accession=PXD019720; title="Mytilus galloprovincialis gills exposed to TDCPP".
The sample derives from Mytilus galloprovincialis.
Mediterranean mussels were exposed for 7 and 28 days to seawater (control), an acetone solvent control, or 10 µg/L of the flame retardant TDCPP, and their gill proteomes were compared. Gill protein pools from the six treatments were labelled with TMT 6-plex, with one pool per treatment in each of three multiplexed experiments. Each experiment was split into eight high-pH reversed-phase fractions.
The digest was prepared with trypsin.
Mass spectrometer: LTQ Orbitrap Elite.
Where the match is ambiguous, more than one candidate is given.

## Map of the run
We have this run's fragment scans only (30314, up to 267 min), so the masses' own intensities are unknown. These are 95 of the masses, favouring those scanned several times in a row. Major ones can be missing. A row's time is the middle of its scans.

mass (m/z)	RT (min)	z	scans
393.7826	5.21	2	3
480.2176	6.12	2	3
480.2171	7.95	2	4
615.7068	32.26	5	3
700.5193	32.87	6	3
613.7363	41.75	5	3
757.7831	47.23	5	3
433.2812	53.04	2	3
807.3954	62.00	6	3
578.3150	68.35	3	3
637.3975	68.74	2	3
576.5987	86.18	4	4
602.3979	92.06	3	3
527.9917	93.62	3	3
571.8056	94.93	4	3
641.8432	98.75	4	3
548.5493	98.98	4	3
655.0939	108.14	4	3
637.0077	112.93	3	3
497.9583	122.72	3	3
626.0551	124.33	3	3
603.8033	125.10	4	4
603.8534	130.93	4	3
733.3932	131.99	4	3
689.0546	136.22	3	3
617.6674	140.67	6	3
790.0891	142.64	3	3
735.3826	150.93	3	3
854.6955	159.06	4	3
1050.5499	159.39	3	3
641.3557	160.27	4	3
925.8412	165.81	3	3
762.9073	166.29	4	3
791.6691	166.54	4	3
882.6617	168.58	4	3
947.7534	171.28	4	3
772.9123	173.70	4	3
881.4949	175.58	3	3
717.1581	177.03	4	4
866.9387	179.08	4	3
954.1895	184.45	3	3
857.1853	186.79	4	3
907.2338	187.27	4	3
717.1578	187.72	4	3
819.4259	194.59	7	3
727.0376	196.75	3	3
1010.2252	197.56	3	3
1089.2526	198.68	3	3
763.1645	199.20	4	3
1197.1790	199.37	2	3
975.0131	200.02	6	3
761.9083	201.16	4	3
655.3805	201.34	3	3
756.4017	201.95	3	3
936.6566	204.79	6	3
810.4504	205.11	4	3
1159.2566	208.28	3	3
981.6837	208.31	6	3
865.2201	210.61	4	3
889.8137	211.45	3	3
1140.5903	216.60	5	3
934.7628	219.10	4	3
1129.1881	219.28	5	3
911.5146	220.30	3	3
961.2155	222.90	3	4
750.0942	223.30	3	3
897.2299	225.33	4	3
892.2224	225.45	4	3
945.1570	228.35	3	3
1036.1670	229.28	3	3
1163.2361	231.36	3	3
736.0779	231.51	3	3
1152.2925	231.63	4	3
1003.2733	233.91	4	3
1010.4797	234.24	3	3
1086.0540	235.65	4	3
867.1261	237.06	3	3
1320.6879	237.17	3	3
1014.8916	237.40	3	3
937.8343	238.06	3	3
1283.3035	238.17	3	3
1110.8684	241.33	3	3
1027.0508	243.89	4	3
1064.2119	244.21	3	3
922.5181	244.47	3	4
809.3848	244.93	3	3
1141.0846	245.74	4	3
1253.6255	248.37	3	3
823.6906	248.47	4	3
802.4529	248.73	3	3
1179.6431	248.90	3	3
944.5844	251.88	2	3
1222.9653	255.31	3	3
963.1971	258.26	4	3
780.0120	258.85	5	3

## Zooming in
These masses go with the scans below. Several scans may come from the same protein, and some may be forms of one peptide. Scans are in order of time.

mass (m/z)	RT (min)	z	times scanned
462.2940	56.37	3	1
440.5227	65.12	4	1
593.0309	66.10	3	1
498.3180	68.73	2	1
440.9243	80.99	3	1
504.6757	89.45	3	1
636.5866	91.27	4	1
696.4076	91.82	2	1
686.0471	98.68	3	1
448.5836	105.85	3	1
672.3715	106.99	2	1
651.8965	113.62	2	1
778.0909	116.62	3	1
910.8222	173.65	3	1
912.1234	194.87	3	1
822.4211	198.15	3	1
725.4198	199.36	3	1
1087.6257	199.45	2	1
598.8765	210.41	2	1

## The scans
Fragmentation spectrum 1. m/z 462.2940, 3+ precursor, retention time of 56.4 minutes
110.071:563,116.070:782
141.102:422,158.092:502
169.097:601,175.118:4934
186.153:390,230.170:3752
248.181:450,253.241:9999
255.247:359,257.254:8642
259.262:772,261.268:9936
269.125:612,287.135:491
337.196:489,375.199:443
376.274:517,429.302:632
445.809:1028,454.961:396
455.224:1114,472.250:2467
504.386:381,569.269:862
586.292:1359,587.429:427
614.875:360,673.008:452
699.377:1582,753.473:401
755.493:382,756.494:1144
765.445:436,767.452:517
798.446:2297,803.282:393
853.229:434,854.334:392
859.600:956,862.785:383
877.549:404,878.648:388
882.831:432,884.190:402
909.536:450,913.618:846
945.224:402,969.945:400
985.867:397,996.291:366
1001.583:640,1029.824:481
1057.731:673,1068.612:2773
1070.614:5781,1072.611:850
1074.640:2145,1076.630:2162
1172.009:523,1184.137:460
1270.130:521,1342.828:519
Potential peptides: {"[+229.1629]-K[+229.1629]VLNPAER": 0.99}
Protein: Catalase (MGAL_10B010952, A0A8B6BJ32)
Peak labels:
* 158.092 = y1-NH3+
* 175.118 = y1+
* 230.170 = whole tag
* 287.135 = y2-NH3+
* 375.199 = y3+
* 455.224 = y4-NH3+
* 472.250 = y4+
* 569.269 = y5-NH3+
* 586.292 = y5+
* 587.429 = b1+
* 699.377 = y6+
* 798.446 = y7+
* 913.618 = b4+

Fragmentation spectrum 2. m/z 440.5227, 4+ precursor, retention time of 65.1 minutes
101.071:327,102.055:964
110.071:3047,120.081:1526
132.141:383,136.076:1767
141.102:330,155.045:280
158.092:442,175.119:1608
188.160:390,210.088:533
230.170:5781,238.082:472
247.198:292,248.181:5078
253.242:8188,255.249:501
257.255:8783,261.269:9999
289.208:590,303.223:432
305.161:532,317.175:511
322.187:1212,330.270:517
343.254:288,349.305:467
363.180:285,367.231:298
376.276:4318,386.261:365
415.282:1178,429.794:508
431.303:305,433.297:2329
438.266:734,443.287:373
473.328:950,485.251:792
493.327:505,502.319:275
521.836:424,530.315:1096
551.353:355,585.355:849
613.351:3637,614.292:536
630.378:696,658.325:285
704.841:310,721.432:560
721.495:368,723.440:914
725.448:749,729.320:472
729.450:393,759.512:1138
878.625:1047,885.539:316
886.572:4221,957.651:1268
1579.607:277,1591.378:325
Potential peptides: {"[+229.1629]-K[+229.1629]IEGVGSQS[-18.0106]GK[+229.1629]": 0.85}
Protein: Peptidyl-prolyl cis-trans isomerase (MGAL_10B026660, A0A8B6BIH5)
Peak labels:
* 101.071 = immonium Q
* 102.055 = immonium E
* 230.170 = whole tag
* 376.276 = y1+
* 415.282 = b3++
* 433.297 = y2+
* 493.327 = b5++
* 502.319 = y3+
* 521.836 = b6++
* 613.351 = y4-NH3+
* 630.378 = y4+
* 886.572 = b4+

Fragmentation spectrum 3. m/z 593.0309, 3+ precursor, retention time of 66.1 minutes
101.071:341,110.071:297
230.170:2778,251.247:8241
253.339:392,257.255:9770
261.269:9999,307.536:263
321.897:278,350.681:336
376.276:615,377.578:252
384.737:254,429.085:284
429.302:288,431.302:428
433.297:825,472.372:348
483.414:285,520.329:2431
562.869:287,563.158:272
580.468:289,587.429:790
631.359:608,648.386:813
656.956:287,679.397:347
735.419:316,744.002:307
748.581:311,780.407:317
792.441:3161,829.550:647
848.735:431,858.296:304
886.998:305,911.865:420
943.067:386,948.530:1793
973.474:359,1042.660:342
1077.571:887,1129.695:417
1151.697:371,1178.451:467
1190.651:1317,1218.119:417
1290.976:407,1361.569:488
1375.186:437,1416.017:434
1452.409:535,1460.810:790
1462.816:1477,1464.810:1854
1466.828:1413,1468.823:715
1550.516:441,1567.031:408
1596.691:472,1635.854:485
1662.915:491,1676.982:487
Compared with scan 2, the neutral mass is about 18.01 Da heavier. Recurring here: that scan's y1+ and y2+. Moved by the same mass: that scan's y3+ to 520.329, y4+ to 648.386.
Potential peptides: {"[+229.1629]-K[+229.1629]IEGVGSQSGK[+229.1629]": 0.99}
Protein: Peptidyl-prolyl cis-trans isomerase (MGAL_10B026660, A0A8B6BIH5)
Peak labels:
* 101.071 = immonium Q
* 230.170 = whole tag
* 376.276 = y1+
* 433.297 = y2+
* 520.329 = y3+
* 587.429 = b1+
* 631.359 = y4-NH3+
* 648.386 = y4+
* 735.419 = y5+
* 792.441 = y6+
* 829.550 = b3+
* 948.530 = y8+
* 1042.660 = b6+
* 1077.571 = y9+
* 1129.695 = b7+
* 1190.651 = y10+

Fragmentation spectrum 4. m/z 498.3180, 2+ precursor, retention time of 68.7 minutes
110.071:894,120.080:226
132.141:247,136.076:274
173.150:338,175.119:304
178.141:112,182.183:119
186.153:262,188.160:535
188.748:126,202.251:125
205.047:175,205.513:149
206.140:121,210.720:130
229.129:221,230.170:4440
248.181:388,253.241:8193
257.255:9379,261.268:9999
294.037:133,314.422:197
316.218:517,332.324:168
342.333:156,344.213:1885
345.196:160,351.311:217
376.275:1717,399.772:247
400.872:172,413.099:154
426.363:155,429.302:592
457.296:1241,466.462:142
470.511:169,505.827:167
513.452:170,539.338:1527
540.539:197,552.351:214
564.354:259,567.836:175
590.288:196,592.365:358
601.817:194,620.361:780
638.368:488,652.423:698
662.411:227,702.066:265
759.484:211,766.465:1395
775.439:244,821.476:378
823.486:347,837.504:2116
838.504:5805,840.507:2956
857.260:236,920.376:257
Potential peptides: unassigned

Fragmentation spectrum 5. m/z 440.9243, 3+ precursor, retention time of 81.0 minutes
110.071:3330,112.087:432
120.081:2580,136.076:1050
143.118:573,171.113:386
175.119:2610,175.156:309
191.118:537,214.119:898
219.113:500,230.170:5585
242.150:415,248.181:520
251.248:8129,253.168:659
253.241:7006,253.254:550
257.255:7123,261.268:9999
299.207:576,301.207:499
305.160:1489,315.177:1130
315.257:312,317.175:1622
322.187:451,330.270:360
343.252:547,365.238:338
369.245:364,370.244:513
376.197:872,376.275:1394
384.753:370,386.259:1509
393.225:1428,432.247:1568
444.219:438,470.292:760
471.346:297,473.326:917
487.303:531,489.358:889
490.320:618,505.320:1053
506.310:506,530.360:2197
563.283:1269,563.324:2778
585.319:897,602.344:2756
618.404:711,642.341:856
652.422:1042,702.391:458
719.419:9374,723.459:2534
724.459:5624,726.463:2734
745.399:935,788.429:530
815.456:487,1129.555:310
Potential peptides: {"[+229.1629]-RTDGVGLAFR": 0.99}
Protein: EF-hand domain-containing protein (MGAL_10B047810, A0A8B6FSS3)
Peak labels:
* 112.087 = immonium R-NH3
* 120.081 = immonium F
* 175.119 = y1+
* 214.119 = int. GVG
* 230.170 = whole tag
* 242.150 = int. GLA
* 305.160 = y2-NH3+
* 322.187 = y2+
* 376.197 = y3-NH3+
* 393.225 = y3+
* 470.292 = b2-NH3+
* 506.310 = y4+
* 563.324 = y5+
* 585.319 = b3-NH3+
* 602.344 = b3+
* 642.341 = b4-NH3+
* 702.391 = y7-NH3+
* 719.419 = y7+
* 815.456 = b6+

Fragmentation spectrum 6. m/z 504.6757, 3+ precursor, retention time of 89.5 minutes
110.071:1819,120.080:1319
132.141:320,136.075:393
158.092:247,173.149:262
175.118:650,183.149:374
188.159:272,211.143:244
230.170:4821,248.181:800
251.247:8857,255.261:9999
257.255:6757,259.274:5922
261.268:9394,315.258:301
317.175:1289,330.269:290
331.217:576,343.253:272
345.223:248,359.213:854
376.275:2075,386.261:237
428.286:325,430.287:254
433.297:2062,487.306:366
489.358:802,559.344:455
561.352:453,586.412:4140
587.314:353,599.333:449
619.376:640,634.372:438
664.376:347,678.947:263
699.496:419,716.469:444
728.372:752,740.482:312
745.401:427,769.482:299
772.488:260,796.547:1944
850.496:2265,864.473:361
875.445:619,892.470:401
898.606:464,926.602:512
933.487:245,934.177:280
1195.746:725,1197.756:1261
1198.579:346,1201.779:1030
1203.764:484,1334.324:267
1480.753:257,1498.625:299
Potential peptides: {"[+229.1629]-EK[+229.1629]PLPLK[+229.1629]": 0.90}
Protein: WD repeat-containing protein 54 beta-propeller domain-containing protein (MGAL_10B044631, A0A8B6HAV0)
Peak labels:
* 230.170 = whole tag
* 331.217 = a1+
* 359.213 = b1+
* 376.275 = y1+
* 489.358 = y2+
* 586.412 = y3+
* 699.496 = y4+
* 716.469 = b2+
* 796.547 = y5+
* 898.606 = a4+
* 926.602 = b4+

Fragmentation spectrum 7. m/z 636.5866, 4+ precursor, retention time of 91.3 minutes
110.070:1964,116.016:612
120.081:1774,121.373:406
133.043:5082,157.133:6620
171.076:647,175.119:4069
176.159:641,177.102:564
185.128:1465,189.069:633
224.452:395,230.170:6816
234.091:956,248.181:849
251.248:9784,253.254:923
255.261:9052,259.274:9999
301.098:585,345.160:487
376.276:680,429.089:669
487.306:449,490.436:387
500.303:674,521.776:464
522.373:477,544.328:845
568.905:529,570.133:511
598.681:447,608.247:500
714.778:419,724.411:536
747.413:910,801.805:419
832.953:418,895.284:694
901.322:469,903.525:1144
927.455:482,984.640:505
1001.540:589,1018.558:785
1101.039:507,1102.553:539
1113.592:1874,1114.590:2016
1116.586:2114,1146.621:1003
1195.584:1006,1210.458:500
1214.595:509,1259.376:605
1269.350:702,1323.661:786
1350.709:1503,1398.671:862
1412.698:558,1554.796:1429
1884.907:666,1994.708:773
Potential peptides: {"ALC[+57.0215]TGEK[+229.1629]GFGFQDSK[+229.1629]FHR": 0.99}
Protein: Peptidyl-prolyl cis-trans isomerase (MGAL_10B026660, A0A8B6BIH5)
Peak labels:
* 110.070 = immonium H
* 120.081 = immonium F
* 133.043 = immonium C(cam)
* 157.133 = a2+
* 175.119 = y1+
* 185.128 = b2+
* 230.170 = whole tag
* 345.160 = b3+
* 544.328 = int. GEK[+229.1629]
* 903.525 = y5+
* 1001.540 = y6-NH3+
* 1018.558 = y6+
* 1116.586 = b16++
* 1146.621 = y7+
* 1350.709 = y9+
* 1554.796 = y11+

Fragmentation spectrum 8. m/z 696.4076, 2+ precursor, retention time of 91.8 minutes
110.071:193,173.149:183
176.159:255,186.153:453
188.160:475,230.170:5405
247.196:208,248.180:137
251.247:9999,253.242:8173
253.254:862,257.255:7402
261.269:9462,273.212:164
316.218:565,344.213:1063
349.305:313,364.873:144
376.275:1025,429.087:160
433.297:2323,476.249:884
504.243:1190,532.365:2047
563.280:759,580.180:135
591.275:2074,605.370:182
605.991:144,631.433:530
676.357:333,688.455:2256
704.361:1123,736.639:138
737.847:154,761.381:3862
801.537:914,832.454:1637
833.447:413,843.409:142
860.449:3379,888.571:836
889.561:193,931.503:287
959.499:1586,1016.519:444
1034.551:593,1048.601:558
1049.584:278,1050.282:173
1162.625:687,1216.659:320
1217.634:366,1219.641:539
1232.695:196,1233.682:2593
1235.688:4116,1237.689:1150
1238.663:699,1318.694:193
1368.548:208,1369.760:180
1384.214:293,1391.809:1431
Potential peptides: {"[+229.1629]-NC[+57.0215]SLGVVGK[+229.1629]": 0.99}
Protein: Uncharacterized protein (MGAL_10B032993, A0A8B6FF49)
Peak labels:
* 230.170 = whole tag
* 316.218 = y4++
* 344.213 = b1+
* 376.275 = y1+
* 433.297 = y2+
* 476.249 = a2+
* 504.243 = b2+
* 532.365 = y3+
* 563.280 = a3+
* 591.275 = b3+
* 631.433 = y4+
* 688.455 = y5+
* 704.361 = b4+
* 761.381 = b5+
* 801.537 = y6+
* 832.454 = a6+
* 860.449 = b6+
* 888.571 = y7+
* 1048.601 = y8+
* 1391.809 = parent+

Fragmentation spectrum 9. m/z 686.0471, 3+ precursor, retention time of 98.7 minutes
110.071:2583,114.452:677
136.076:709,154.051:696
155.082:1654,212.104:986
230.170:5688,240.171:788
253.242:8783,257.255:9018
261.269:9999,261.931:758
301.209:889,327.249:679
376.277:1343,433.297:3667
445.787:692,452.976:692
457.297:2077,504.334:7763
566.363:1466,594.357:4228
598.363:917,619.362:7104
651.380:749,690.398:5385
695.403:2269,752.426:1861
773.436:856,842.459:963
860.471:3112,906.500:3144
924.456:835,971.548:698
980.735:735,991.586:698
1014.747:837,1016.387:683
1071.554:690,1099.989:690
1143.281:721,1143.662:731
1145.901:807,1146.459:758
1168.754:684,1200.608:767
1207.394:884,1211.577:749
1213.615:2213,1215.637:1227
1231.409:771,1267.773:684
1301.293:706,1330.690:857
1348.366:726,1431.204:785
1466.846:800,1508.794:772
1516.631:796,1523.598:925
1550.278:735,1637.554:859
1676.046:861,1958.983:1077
Potential peptides: {"[+229.1629]-LNHTGPGILSM[+15.9949]AN[+0.9840]AGK[+229.1629]": 0.98}
Protein: Peptidyl-prolyl cis-trans isomerase (MGAL_10B026660, A0A8B6BIH5)
Peak labels:
* 110.071 = immonium H
* 212.104 = int. GPG
* 230.170 = whole tag
* 376.277 = y1+
* 433.297 = y2+
* 457.297 = b2+
* 504.334 = y3+
* 566.363 = a3+
* 594.357 = b3+
* 619.362 = y4+
* 690.398 = y5+
* 695.403 = b4+
* 752.426 = b5+
* 773.436 = y6-CH4SO+
* 860.471 = y7-CH4SO+
* 906.500 = b7+
* 1143.662 = y10-CH4SO+

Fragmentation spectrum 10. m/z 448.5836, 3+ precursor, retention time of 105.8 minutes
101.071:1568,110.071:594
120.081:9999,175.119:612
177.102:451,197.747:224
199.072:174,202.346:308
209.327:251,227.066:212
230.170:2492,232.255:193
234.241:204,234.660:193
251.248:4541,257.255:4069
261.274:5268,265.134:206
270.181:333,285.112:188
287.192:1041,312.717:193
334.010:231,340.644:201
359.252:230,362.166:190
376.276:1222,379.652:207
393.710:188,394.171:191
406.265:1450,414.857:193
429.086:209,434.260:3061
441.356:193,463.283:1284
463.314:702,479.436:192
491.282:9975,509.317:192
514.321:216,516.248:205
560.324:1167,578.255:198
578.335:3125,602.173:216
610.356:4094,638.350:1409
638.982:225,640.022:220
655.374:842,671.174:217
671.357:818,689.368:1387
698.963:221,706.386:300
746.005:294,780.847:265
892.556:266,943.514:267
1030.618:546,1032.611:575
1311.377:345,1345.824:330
Potential peptides: {"[+229.1629]-GFGFQDSK[+229.1629]": 0.99}
Protein: Peptidyl-prolyl cis-trans isomerase (MGAL_10B026660, A0A8B6BIH5)
Peak labels:
* 101.071 = immonium Q
* 120.081 = immonium F
* 230.170 = whole tag
* 287.192 = b1+
* 359.252 = y1-NH3+
* 376.276 = y1+
* 406.265 = a2+
* 434.260 = b2+
* 463.283 = a3+
* 491.282 = b3+
* 560.324 = y3-H2O+
* 578.335 = y3+
* 610.356 = a4+
* 638.350 = b4+
* 689.368 = y4-NH3+
* 706.386 = y4+

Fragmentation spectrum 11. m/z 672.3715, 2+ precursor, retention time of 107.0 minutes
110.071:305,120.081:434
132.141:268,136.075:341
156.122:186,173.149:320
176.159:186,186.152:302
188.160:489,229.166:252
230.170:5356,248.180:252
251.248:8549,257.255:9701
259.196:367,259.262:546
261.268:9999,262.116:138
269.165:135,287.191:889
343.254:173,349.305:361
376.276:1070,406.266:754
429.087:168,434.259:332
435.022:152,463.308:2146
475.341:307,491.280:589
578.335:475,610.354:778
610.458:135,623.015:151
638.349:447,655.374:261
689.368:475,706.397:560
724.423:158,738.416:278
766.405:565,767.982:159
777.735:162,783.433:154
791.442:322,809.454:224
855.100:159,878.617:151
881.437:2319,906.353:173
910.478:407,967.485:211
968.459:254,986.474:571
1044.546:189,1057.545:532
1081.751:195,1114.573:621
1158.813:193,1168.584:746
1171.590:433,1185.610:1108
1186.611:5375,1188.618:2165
Same neutral mass as scan 10, in a different charge state. Shared peaks include scan 10's b1+, b2+, b3+, b4+, y1+, y3+ and y4+.
Potential peptides: {"[+229.1629]-GFGFQDSK[+229.1629]": 0.99}
Protein: Peptidyl-prolyl cis-trans isomerase (MGAL_10B026660, A0A8B6BIH5)
Peak labels:
* 120.081 = immonium F
* 230.170 = whole tag
* 259.196 = a1+
* 287.191 = b1+
* 376.276 = y1+
* 406.266 = a2+
* 434.259 = b2+
* 463.308 = y2+
* 491.280 = b3+
* 578.335 = y3+
* 610.354 = a4+
* 638.349 = b4+
* 689.368 = y4-NH3+
* 706.397 = y4+
* 738.416 = a5+
* 766.405 = b5+
* 881.437 = b6+
* 910.478 = y6+
* 968.459 = b7+
* 1057.545 = y7+

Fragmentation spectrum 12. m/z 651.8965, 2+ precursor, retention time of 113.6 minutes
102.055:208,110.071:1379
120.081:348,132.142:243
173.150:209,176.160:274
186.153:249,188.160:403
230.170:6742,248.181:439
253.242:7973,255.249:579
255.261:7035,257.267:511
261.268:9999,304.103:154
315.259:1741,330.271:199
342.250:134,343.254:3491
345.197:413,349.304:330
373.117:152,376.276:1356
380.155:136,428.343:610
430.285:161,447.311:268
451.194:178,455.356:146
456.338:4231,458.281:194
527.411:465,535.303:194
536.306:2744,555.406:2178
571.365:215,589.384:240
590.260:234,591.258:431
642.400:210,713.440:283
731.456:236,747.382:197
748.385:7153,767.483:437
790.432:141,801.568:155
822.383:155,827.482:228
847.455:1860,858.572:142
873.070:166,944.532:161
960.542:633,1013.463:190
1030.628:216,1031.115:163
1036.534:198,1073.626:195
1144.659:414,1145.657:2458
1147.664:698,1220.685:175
Potential peptides: {"[+229.1629]-LIVPDC[+57.0215]K[+229.1629]": 0.98}
Protein: Deleted in malignant brain tumors 1 protein (MGAL_10B000108, A0A8B6DIX0)
Peak labels:
* 230.170 = whole tag
* 315.259 = a1+
* 343.254 = b1+
* 373.117 = int. PDC[+57.0215]
* 376.276 = y1+
* 428.343 = a2+
* 456.338 = b2+
* 527.411 = a3+
* 536.306 = y2+
* 555.406 = b3+
* 748.385 = y4+
* 767.483 = b5+
* 847.455 = y5+
* 960.542 = y6+

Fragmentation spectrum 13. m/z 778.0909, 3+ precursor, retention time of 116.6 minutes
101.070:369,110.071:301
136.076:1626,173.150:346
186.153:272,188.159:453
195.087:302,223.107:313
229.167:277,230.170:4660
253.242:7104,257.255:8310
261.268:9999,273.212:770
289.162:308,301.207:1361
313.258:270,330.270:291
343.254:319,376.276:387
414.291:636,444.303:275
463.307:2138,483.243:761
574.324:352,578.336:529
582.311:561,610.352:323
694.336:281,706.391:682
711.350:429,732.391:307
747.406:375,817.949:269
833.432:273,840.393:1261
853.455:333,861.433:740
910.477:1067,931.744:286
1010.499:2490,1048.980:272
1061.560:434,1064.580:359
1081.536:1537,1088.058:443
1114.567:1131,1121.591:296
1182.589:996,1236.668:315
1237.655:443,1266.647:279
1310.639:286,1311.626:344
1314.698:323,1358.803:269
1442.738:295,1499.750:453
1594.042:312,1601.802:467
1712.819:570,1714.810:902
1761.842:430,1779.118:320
Relative to scan 10, this peptide measures about 988.52 Da heavier. Shared peaks include that scan's y1+, y3+ and y4+.
Potential peptides: {"[+229.1629]-ALC[+57.0215]TGEK[+229.1629]GFGFQDSK[+229.1629]": 0.99}
Protein: Peptidyl-prolyl cis-trans isomerase (MGAL_10B026660, A0A8B6BIH5)
Peak labels:
* 101.070 = immonium Q
* 230.170 = whole tag
* 273.212 = a1+
* 301.207 = b1+
* 376.276 = y1+
* 414.291 = b2+
* 463.307 = y2+
* 574.324 = b3+
* 578.336 = y3+
* 706.391 = y4+
* 732.391 = b5+
* 833.432 = a6+
* 853.455 = y5+
* 861.433 = b6+
* 910.477 = y6+
* 1114.567 = y8+

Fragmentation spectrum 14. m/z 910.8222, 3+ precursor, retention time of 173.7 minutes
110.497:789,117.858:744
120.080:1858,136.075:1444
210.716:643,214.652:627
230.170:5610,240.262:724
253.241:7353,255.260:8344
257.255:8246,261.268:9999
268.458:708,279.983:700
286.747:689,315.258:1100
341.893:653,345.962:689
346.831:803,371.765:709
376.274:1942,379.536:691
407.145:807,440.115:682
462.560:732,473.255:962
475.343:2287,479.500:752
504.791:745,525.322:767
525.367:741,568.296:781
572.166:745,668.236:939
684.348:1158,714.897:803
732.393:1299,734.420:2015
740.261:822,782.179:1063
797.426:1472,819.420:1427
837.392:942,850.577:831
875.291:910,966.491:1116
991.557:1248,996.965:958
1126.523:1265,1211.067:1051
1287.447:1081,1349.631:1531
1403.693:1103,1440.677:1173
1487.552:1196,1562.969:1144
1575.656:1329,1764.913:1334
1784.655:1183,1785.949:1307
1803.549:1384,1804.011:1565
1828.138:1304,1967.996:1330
Potential peptides: {"[+229.1629]-LQTC[+57.0215]SFRDELFLSGLSGDVK[+229.1629]": 0.90}
Protein: Ras-related protein Rab-6A (MGAL_10B019254, A0A8B6CTB8)
Peak labels:
* 120.080 = immonium F
* 230.170 = whole tag
* 315.258 = a1+
* 376.274 = y1+
* 475.343 = y2+
* 732.393 = b4+
* 734.420 = y5+
* 819.420 = b5+
* 966.491 = b6+
* 991.557 = y8+
* 1349.631 = b9-NH3+

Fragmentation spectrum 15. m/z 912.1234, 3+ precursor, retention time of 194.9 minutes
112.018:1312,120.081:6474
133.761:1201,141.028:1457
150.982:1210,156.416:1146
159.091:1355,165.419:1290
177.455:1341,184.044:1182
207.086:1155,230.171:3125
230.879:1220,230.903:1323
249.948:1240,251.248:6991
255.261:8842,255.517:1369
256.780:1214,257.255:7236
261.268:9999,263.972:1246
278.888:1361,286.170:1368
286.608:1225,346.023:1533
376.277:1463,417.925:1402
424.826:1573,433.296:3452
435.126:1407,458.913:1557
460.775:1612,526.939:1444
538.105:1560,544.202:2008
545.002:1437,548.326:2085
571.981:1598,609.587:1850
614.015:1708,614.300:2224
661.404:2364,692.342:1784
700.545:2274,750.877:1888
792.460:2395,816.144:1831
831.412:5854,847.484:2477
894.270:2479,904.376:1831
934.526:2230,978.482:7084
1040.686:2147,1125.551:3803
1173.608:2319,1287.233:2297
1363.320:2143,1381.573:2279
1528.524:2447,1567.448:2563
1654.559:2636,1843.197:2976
Potential peptides: {"[+229.1629]-NTNGSQFFLC[+57.0215]TAETSWLN[+0.9840]GK[+229.1629]": 0.90}
Protein: Peptidyl-prolyl cis-trans isomerase (MGAL_10B026660, A0A8B6BIH5)
Peak labels:
* 120.081 = immonium F
* 159.091 = immonium W
* 230.171 = whole tag
* 376.277 = y1+
* 433.296 = y2+
* 548.326 = y3+
* 661.404 = y4+
* 831.412 = b6+
* 847.484 = y5+
* 934.526 = y6+
* 978.482 = b7+
* 1125.551 = b8+

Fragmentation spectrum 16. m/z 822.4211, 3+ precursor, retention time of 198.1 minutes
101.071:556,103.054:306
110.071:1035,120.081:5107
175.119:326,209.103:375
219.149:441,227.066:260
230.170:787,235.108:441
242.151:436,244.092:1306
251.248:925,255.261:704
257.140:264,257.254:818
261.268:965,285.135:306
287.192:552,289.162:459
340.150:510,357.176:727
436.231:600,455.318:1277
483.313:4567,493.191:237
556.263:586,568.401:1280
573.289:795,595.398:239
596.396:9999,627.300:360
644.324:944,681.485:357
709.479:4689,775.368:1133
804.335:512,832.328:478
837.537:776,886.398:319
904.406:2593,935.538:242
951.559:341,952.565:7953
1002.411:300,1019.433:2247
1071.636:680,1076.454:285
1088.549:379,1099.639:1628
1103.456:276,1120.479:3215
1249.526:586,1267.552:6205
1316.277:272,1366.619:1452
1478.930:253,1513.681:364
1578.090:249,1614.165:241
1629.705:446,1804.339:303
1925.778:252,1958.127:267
Potential peptides: {"[+229.1629]-GPVLLQDFVFTDEMAHFNR": 0.99}
Protein: Catalase (MGAL_10B010952, A0A8B6BJ32)
Peak labels:
* 101.071 = immonium Q
* 110.071 = immonium H
* 120.081 = immonium F
* 175.119 = y1+
* 209.103 = int. AH
* 230.170 = whole tag
* 242.151 = int. LQ
* 244.092 = int. QD
* 257.140 = int. HF-CO
* 285.135 = int. HF
* 287.192 = b1+
* 289.162 = y2+
* 357.176 = int. LQD
* 436.231 = y3+
* 455.318 = a3+
* 483.313 = b3+
* 493.191 = int. FTDE
* 556.263 = y4-NH3+
* 568.401 = a4+
* 573.289 = y4+
* 596.396 = b4+
* 627.300 = y5-NH3+
* 644.324 = y5+
* 681.485 = a5+
* 709.479 = b5+
* 775.368 = y6+
* 837.537 = b6+
* 886.398 = y7-H2O+
* 904.406 = y7+
* 935.538 = b7-NH3+
* 952.565 = b7+
* 1002.411 = y8-NH3+
* 1019.433 = y8+
* 1071.636 = a8+
* 1099.639 = b8+
* 1103.456 = y9-NH3+
* 1120.479 = y9+
* 1249.526 = y10-H2O+
* 1267.552 = y10+
* 1366.619 = y11+
* 1513.681 = y12+

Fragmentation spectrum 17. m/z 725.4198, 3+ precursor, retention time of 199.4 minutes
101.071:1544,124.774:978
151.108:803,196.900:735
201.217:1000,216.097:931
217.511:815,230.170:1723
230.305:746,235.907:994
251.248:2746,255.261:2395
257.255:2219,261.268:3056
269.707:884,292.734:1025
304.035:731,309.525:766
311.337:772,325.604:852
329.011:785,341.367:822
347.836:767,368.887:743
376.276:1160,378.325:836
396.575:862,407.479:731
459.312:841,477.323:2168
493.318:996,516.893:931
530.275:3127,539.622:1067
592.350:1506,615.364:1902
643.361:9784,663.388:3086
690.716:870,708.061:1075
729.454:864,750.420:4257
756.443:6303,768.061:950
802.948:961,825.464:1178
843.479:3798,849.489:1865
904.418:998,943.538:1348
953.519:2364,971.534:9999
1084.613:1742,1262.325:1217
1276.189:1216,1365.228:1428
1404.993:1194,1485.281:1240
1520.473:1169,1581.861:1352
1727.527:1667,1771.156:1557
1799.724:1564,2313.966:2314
Potential peptides: {"[+229.1629]-GENLLSQIIQVSADTK[+229.1629]": 0.99}
Protein: Alpha-mannosidase (MGAL_10B028265, A0A8B6FCA2)
Peak labels:
* 101.071 = immonium Q
* 216.097 = int. SQ
* 230.170 = whole tag
* 376.276 = y1+
* 459.312 = y2-H2O+
* 477.323 = y2+
* 530.275 = b3+
* 592.350 = y3+
* 615.364 = a4+
* 643.361 = b4+
* 663.388 = y4+
* 750.420 = y5+
* 756.443 = b5+
* 825.464 = b6-H2O+
* 843.479 = b6+
* 849.489 = y6+
* 943.538 = a7+
* 953.519 = b7-H2O+
* 971.534 = b7+
* 1084.613 = b8+

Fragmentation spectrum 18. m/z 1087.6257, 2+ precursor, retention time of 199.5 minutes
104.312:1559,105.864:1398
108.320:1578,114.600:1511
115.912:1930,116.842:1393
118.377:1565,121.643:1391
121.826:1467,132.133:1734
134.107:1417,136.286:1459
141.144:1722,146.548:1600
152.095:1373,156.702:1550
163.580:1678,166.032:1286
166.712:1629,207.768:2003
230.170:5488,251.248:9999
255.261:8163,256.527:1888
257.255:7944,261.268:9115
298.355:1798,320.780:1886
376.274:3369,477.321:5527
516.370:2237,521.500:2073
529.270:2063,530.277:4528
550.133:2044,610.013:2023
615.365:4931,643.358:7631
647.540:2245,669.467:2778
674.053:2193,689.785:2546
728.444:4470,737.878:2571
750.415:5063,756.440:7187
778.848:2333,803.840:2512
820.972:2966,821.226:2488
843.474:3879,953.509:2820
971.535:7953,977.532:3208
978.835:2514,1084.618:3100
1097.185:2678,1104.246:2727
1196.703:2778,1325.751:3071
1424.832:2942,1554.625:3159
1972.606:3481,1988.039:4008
The same neutral mass as scan 17, at another charge and at about the same time. Shared peaks include that scan's b4+, b5+, b6+, b7+, b8+, y1+, y2+ and y5+.
Potential peptides: {"[+229.1629]-GENLLSQIIQVSADTK[+229.1629]": 0.99}
Protein: Alpha-mannosidase (MGAL_10B028265, A0A8B6FCA2)
Peak labels:
* 230.170 = whole tag
* 376.274 = y1+
* 477.321 = y2+
* 530.277 = b3+
* 615.365 = a4+
* 643.358 = b4+
* 728.444 = a5+
* 750.415 = y5+
* 756.440 = b5+
* 843.474 = b6+
* 953.509 = b7-H2O+
* 971.535 = b7+
* 977.532 = y7+
* 1084.618 = b8+
* 1325.751 = b10+
* 1424.832 = b11+

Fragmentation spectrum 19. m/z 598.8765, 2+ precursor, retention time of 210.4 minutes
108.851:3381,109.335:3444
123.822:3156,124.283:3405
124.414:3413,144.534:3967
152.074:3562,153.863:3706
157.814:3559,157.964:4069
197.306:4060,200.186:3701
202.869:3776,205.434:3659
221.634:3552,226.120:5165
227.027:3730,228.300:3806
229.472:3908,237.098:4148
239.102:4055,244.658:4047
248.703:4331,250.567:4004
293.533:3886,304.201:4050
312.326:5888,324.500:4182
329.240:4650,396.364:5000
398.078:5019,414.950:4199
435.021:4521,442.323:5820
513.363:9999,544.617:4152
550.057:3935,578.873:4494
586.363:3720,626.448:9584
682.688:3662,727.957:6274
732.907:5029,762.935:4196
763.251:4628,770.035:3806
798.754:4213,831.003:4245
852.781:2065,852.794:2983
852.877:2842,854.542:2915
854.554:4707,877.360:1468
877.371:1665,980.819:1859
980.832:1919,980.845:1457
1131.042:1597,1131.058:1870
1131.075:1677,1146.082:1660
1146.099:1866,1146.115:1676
Potential peptides: {"[+229.1629]-VLAILDPQV": 0.40}
Protein: Sulfhydryl light chain (MGAL_10B058084, A0A8B6H183), if the peptide is right
Peak labels:
* 329.240 = b1+
* 442.323 = b2+
* 513.363 = b3+
* 626.448 = b4+
* 854.554 = b6+

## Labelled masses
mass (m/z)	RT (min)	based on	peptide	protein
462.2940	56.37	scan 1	[+229.1629]-K[+229.1629]VLNPAER	Catalase (A0A8B6BJ32)
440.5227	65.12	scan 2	[+229.1629]-K[+229.1629]IEGVGSQS[-18.0106]GK[+229.1629]	Peptidyl-prolyl cis-trans isomerase (A0A8B6BIH5)
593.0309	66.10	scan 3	[+229.1629]-K[+229.1629]IEGVGSQSGK[+229.1629]	Peptidyl-prolyl cis-trans isomerase (A0A8B6BIH5)
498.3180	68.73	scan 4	unlabelled	-
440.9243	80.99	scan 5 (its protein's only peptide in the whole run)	[+229.1629]-RTDGVGLAFR	EF-hand domain-containing protein (A0A8B6FSS3) (rests on one peptide)
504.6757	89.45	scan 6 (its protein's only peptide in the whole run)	[+229.1629]-EK[+229.1629]PLPLK[+229.1629]	WD repeat-containing protein 54 beta-propeller domain-containing protein (A0A8B6HAV0) (rests on one peptide)
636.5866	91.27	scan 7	ALC[+57.0215]TGEK[+229.1629]GFGFQDSK[+229.1629]FHR	Peptidyl-prolyl cis-trans isomerase (A0A8B6BIH5)
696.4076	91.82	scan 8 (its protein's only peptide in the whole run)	[+229.1629]-NC[+57.0215]SLGVVGK[+229.1629]	Uncharacterized protein (A0A8B6FF49) (rests on one peptide)
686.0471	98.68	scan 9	[+229.1629]-LNHTGPGILSM[+15.9949]AN[+0.9840]AGK[+229.1629]	Peptidyl-prolyl cis-trans isomerase (A0A8B6BIH5)
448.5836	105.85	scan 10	[+229.1629]-GFGFQDSK[+229.1629]	Peptidyl-prolyl cis-trans isomerase (A0A8B6BIH5)
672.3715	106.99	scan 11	[+229.1629]-GFGFQDSK[+229.1629]	Peptidyl-prolyl cis-trans isomerase (A0A8B6BIH5)
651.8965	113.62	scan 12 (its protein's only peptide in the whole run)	[+229.1629]-LIVPDC[+57.0215]K[+229.1629]	Deleted in malignant brain tumors 1 protein (A0A8B6DIX0) (rests on one peptide)
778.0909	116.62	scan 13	[+229.1629]-ALC[+57.0215]TGEK[+229.1629]GFGFQDSK[+229.1629]	Peptidyl-prolyl cis-trans isomerase (A0A8B6BIH5)
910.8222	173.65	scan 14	[+229.1629]-LQTC[+57.0215]SFRDELFLSGLSGDVK[+229.1629]	Ras-related protein Rab-6A (A0A8B6CTB8)
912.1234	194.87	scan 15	[+229.1629]-NTNGSQFFLC[+57.0215]TAETSWLN[+0.9840]GK[+229.1629]	Peptidyl-prolyl cis-trans isomerase (A0A8B6BIH5)
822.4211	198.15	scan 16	[+229.1629]-GPVLLQDFVFTDEMAHFNR	Catalase (A0A8B6BJ32)
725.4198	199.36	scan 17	[+229.1629]-GENLLSQIIQVSADTK[+229.1629]	Alpha-mannosidase (A0A8B6FCA2)
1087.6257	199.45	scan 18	[+229.1629]-GENLLSQIIQVSADTK[+229.1629]	Alpha-mannosidase (A0A8B6FCA2)
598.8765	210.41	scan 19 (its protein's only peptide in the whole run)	[+229.1629]-VLAILDPQV (only a guess)	Sulfhydryl light chain (A0A8B6H183), if the peptide is right (rests on one peptide)

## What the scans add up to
- Scans 1 and 16: 2 peptides of Catalase (MGAL_10B010952, A0A8B6BJ32). These scans cover residues 44-62 and 445-452 of its 511 residues.
- Scans 2, 3, 7, 9, 10, 11, 13 and 15: 6 peptides of Peptidyl-prolyl cis-trans isomerase (MGAL_10B026660, A0A8B6BIH5). These scans cover residues 52-69, 104-139 and 155-165 of its 178 residues.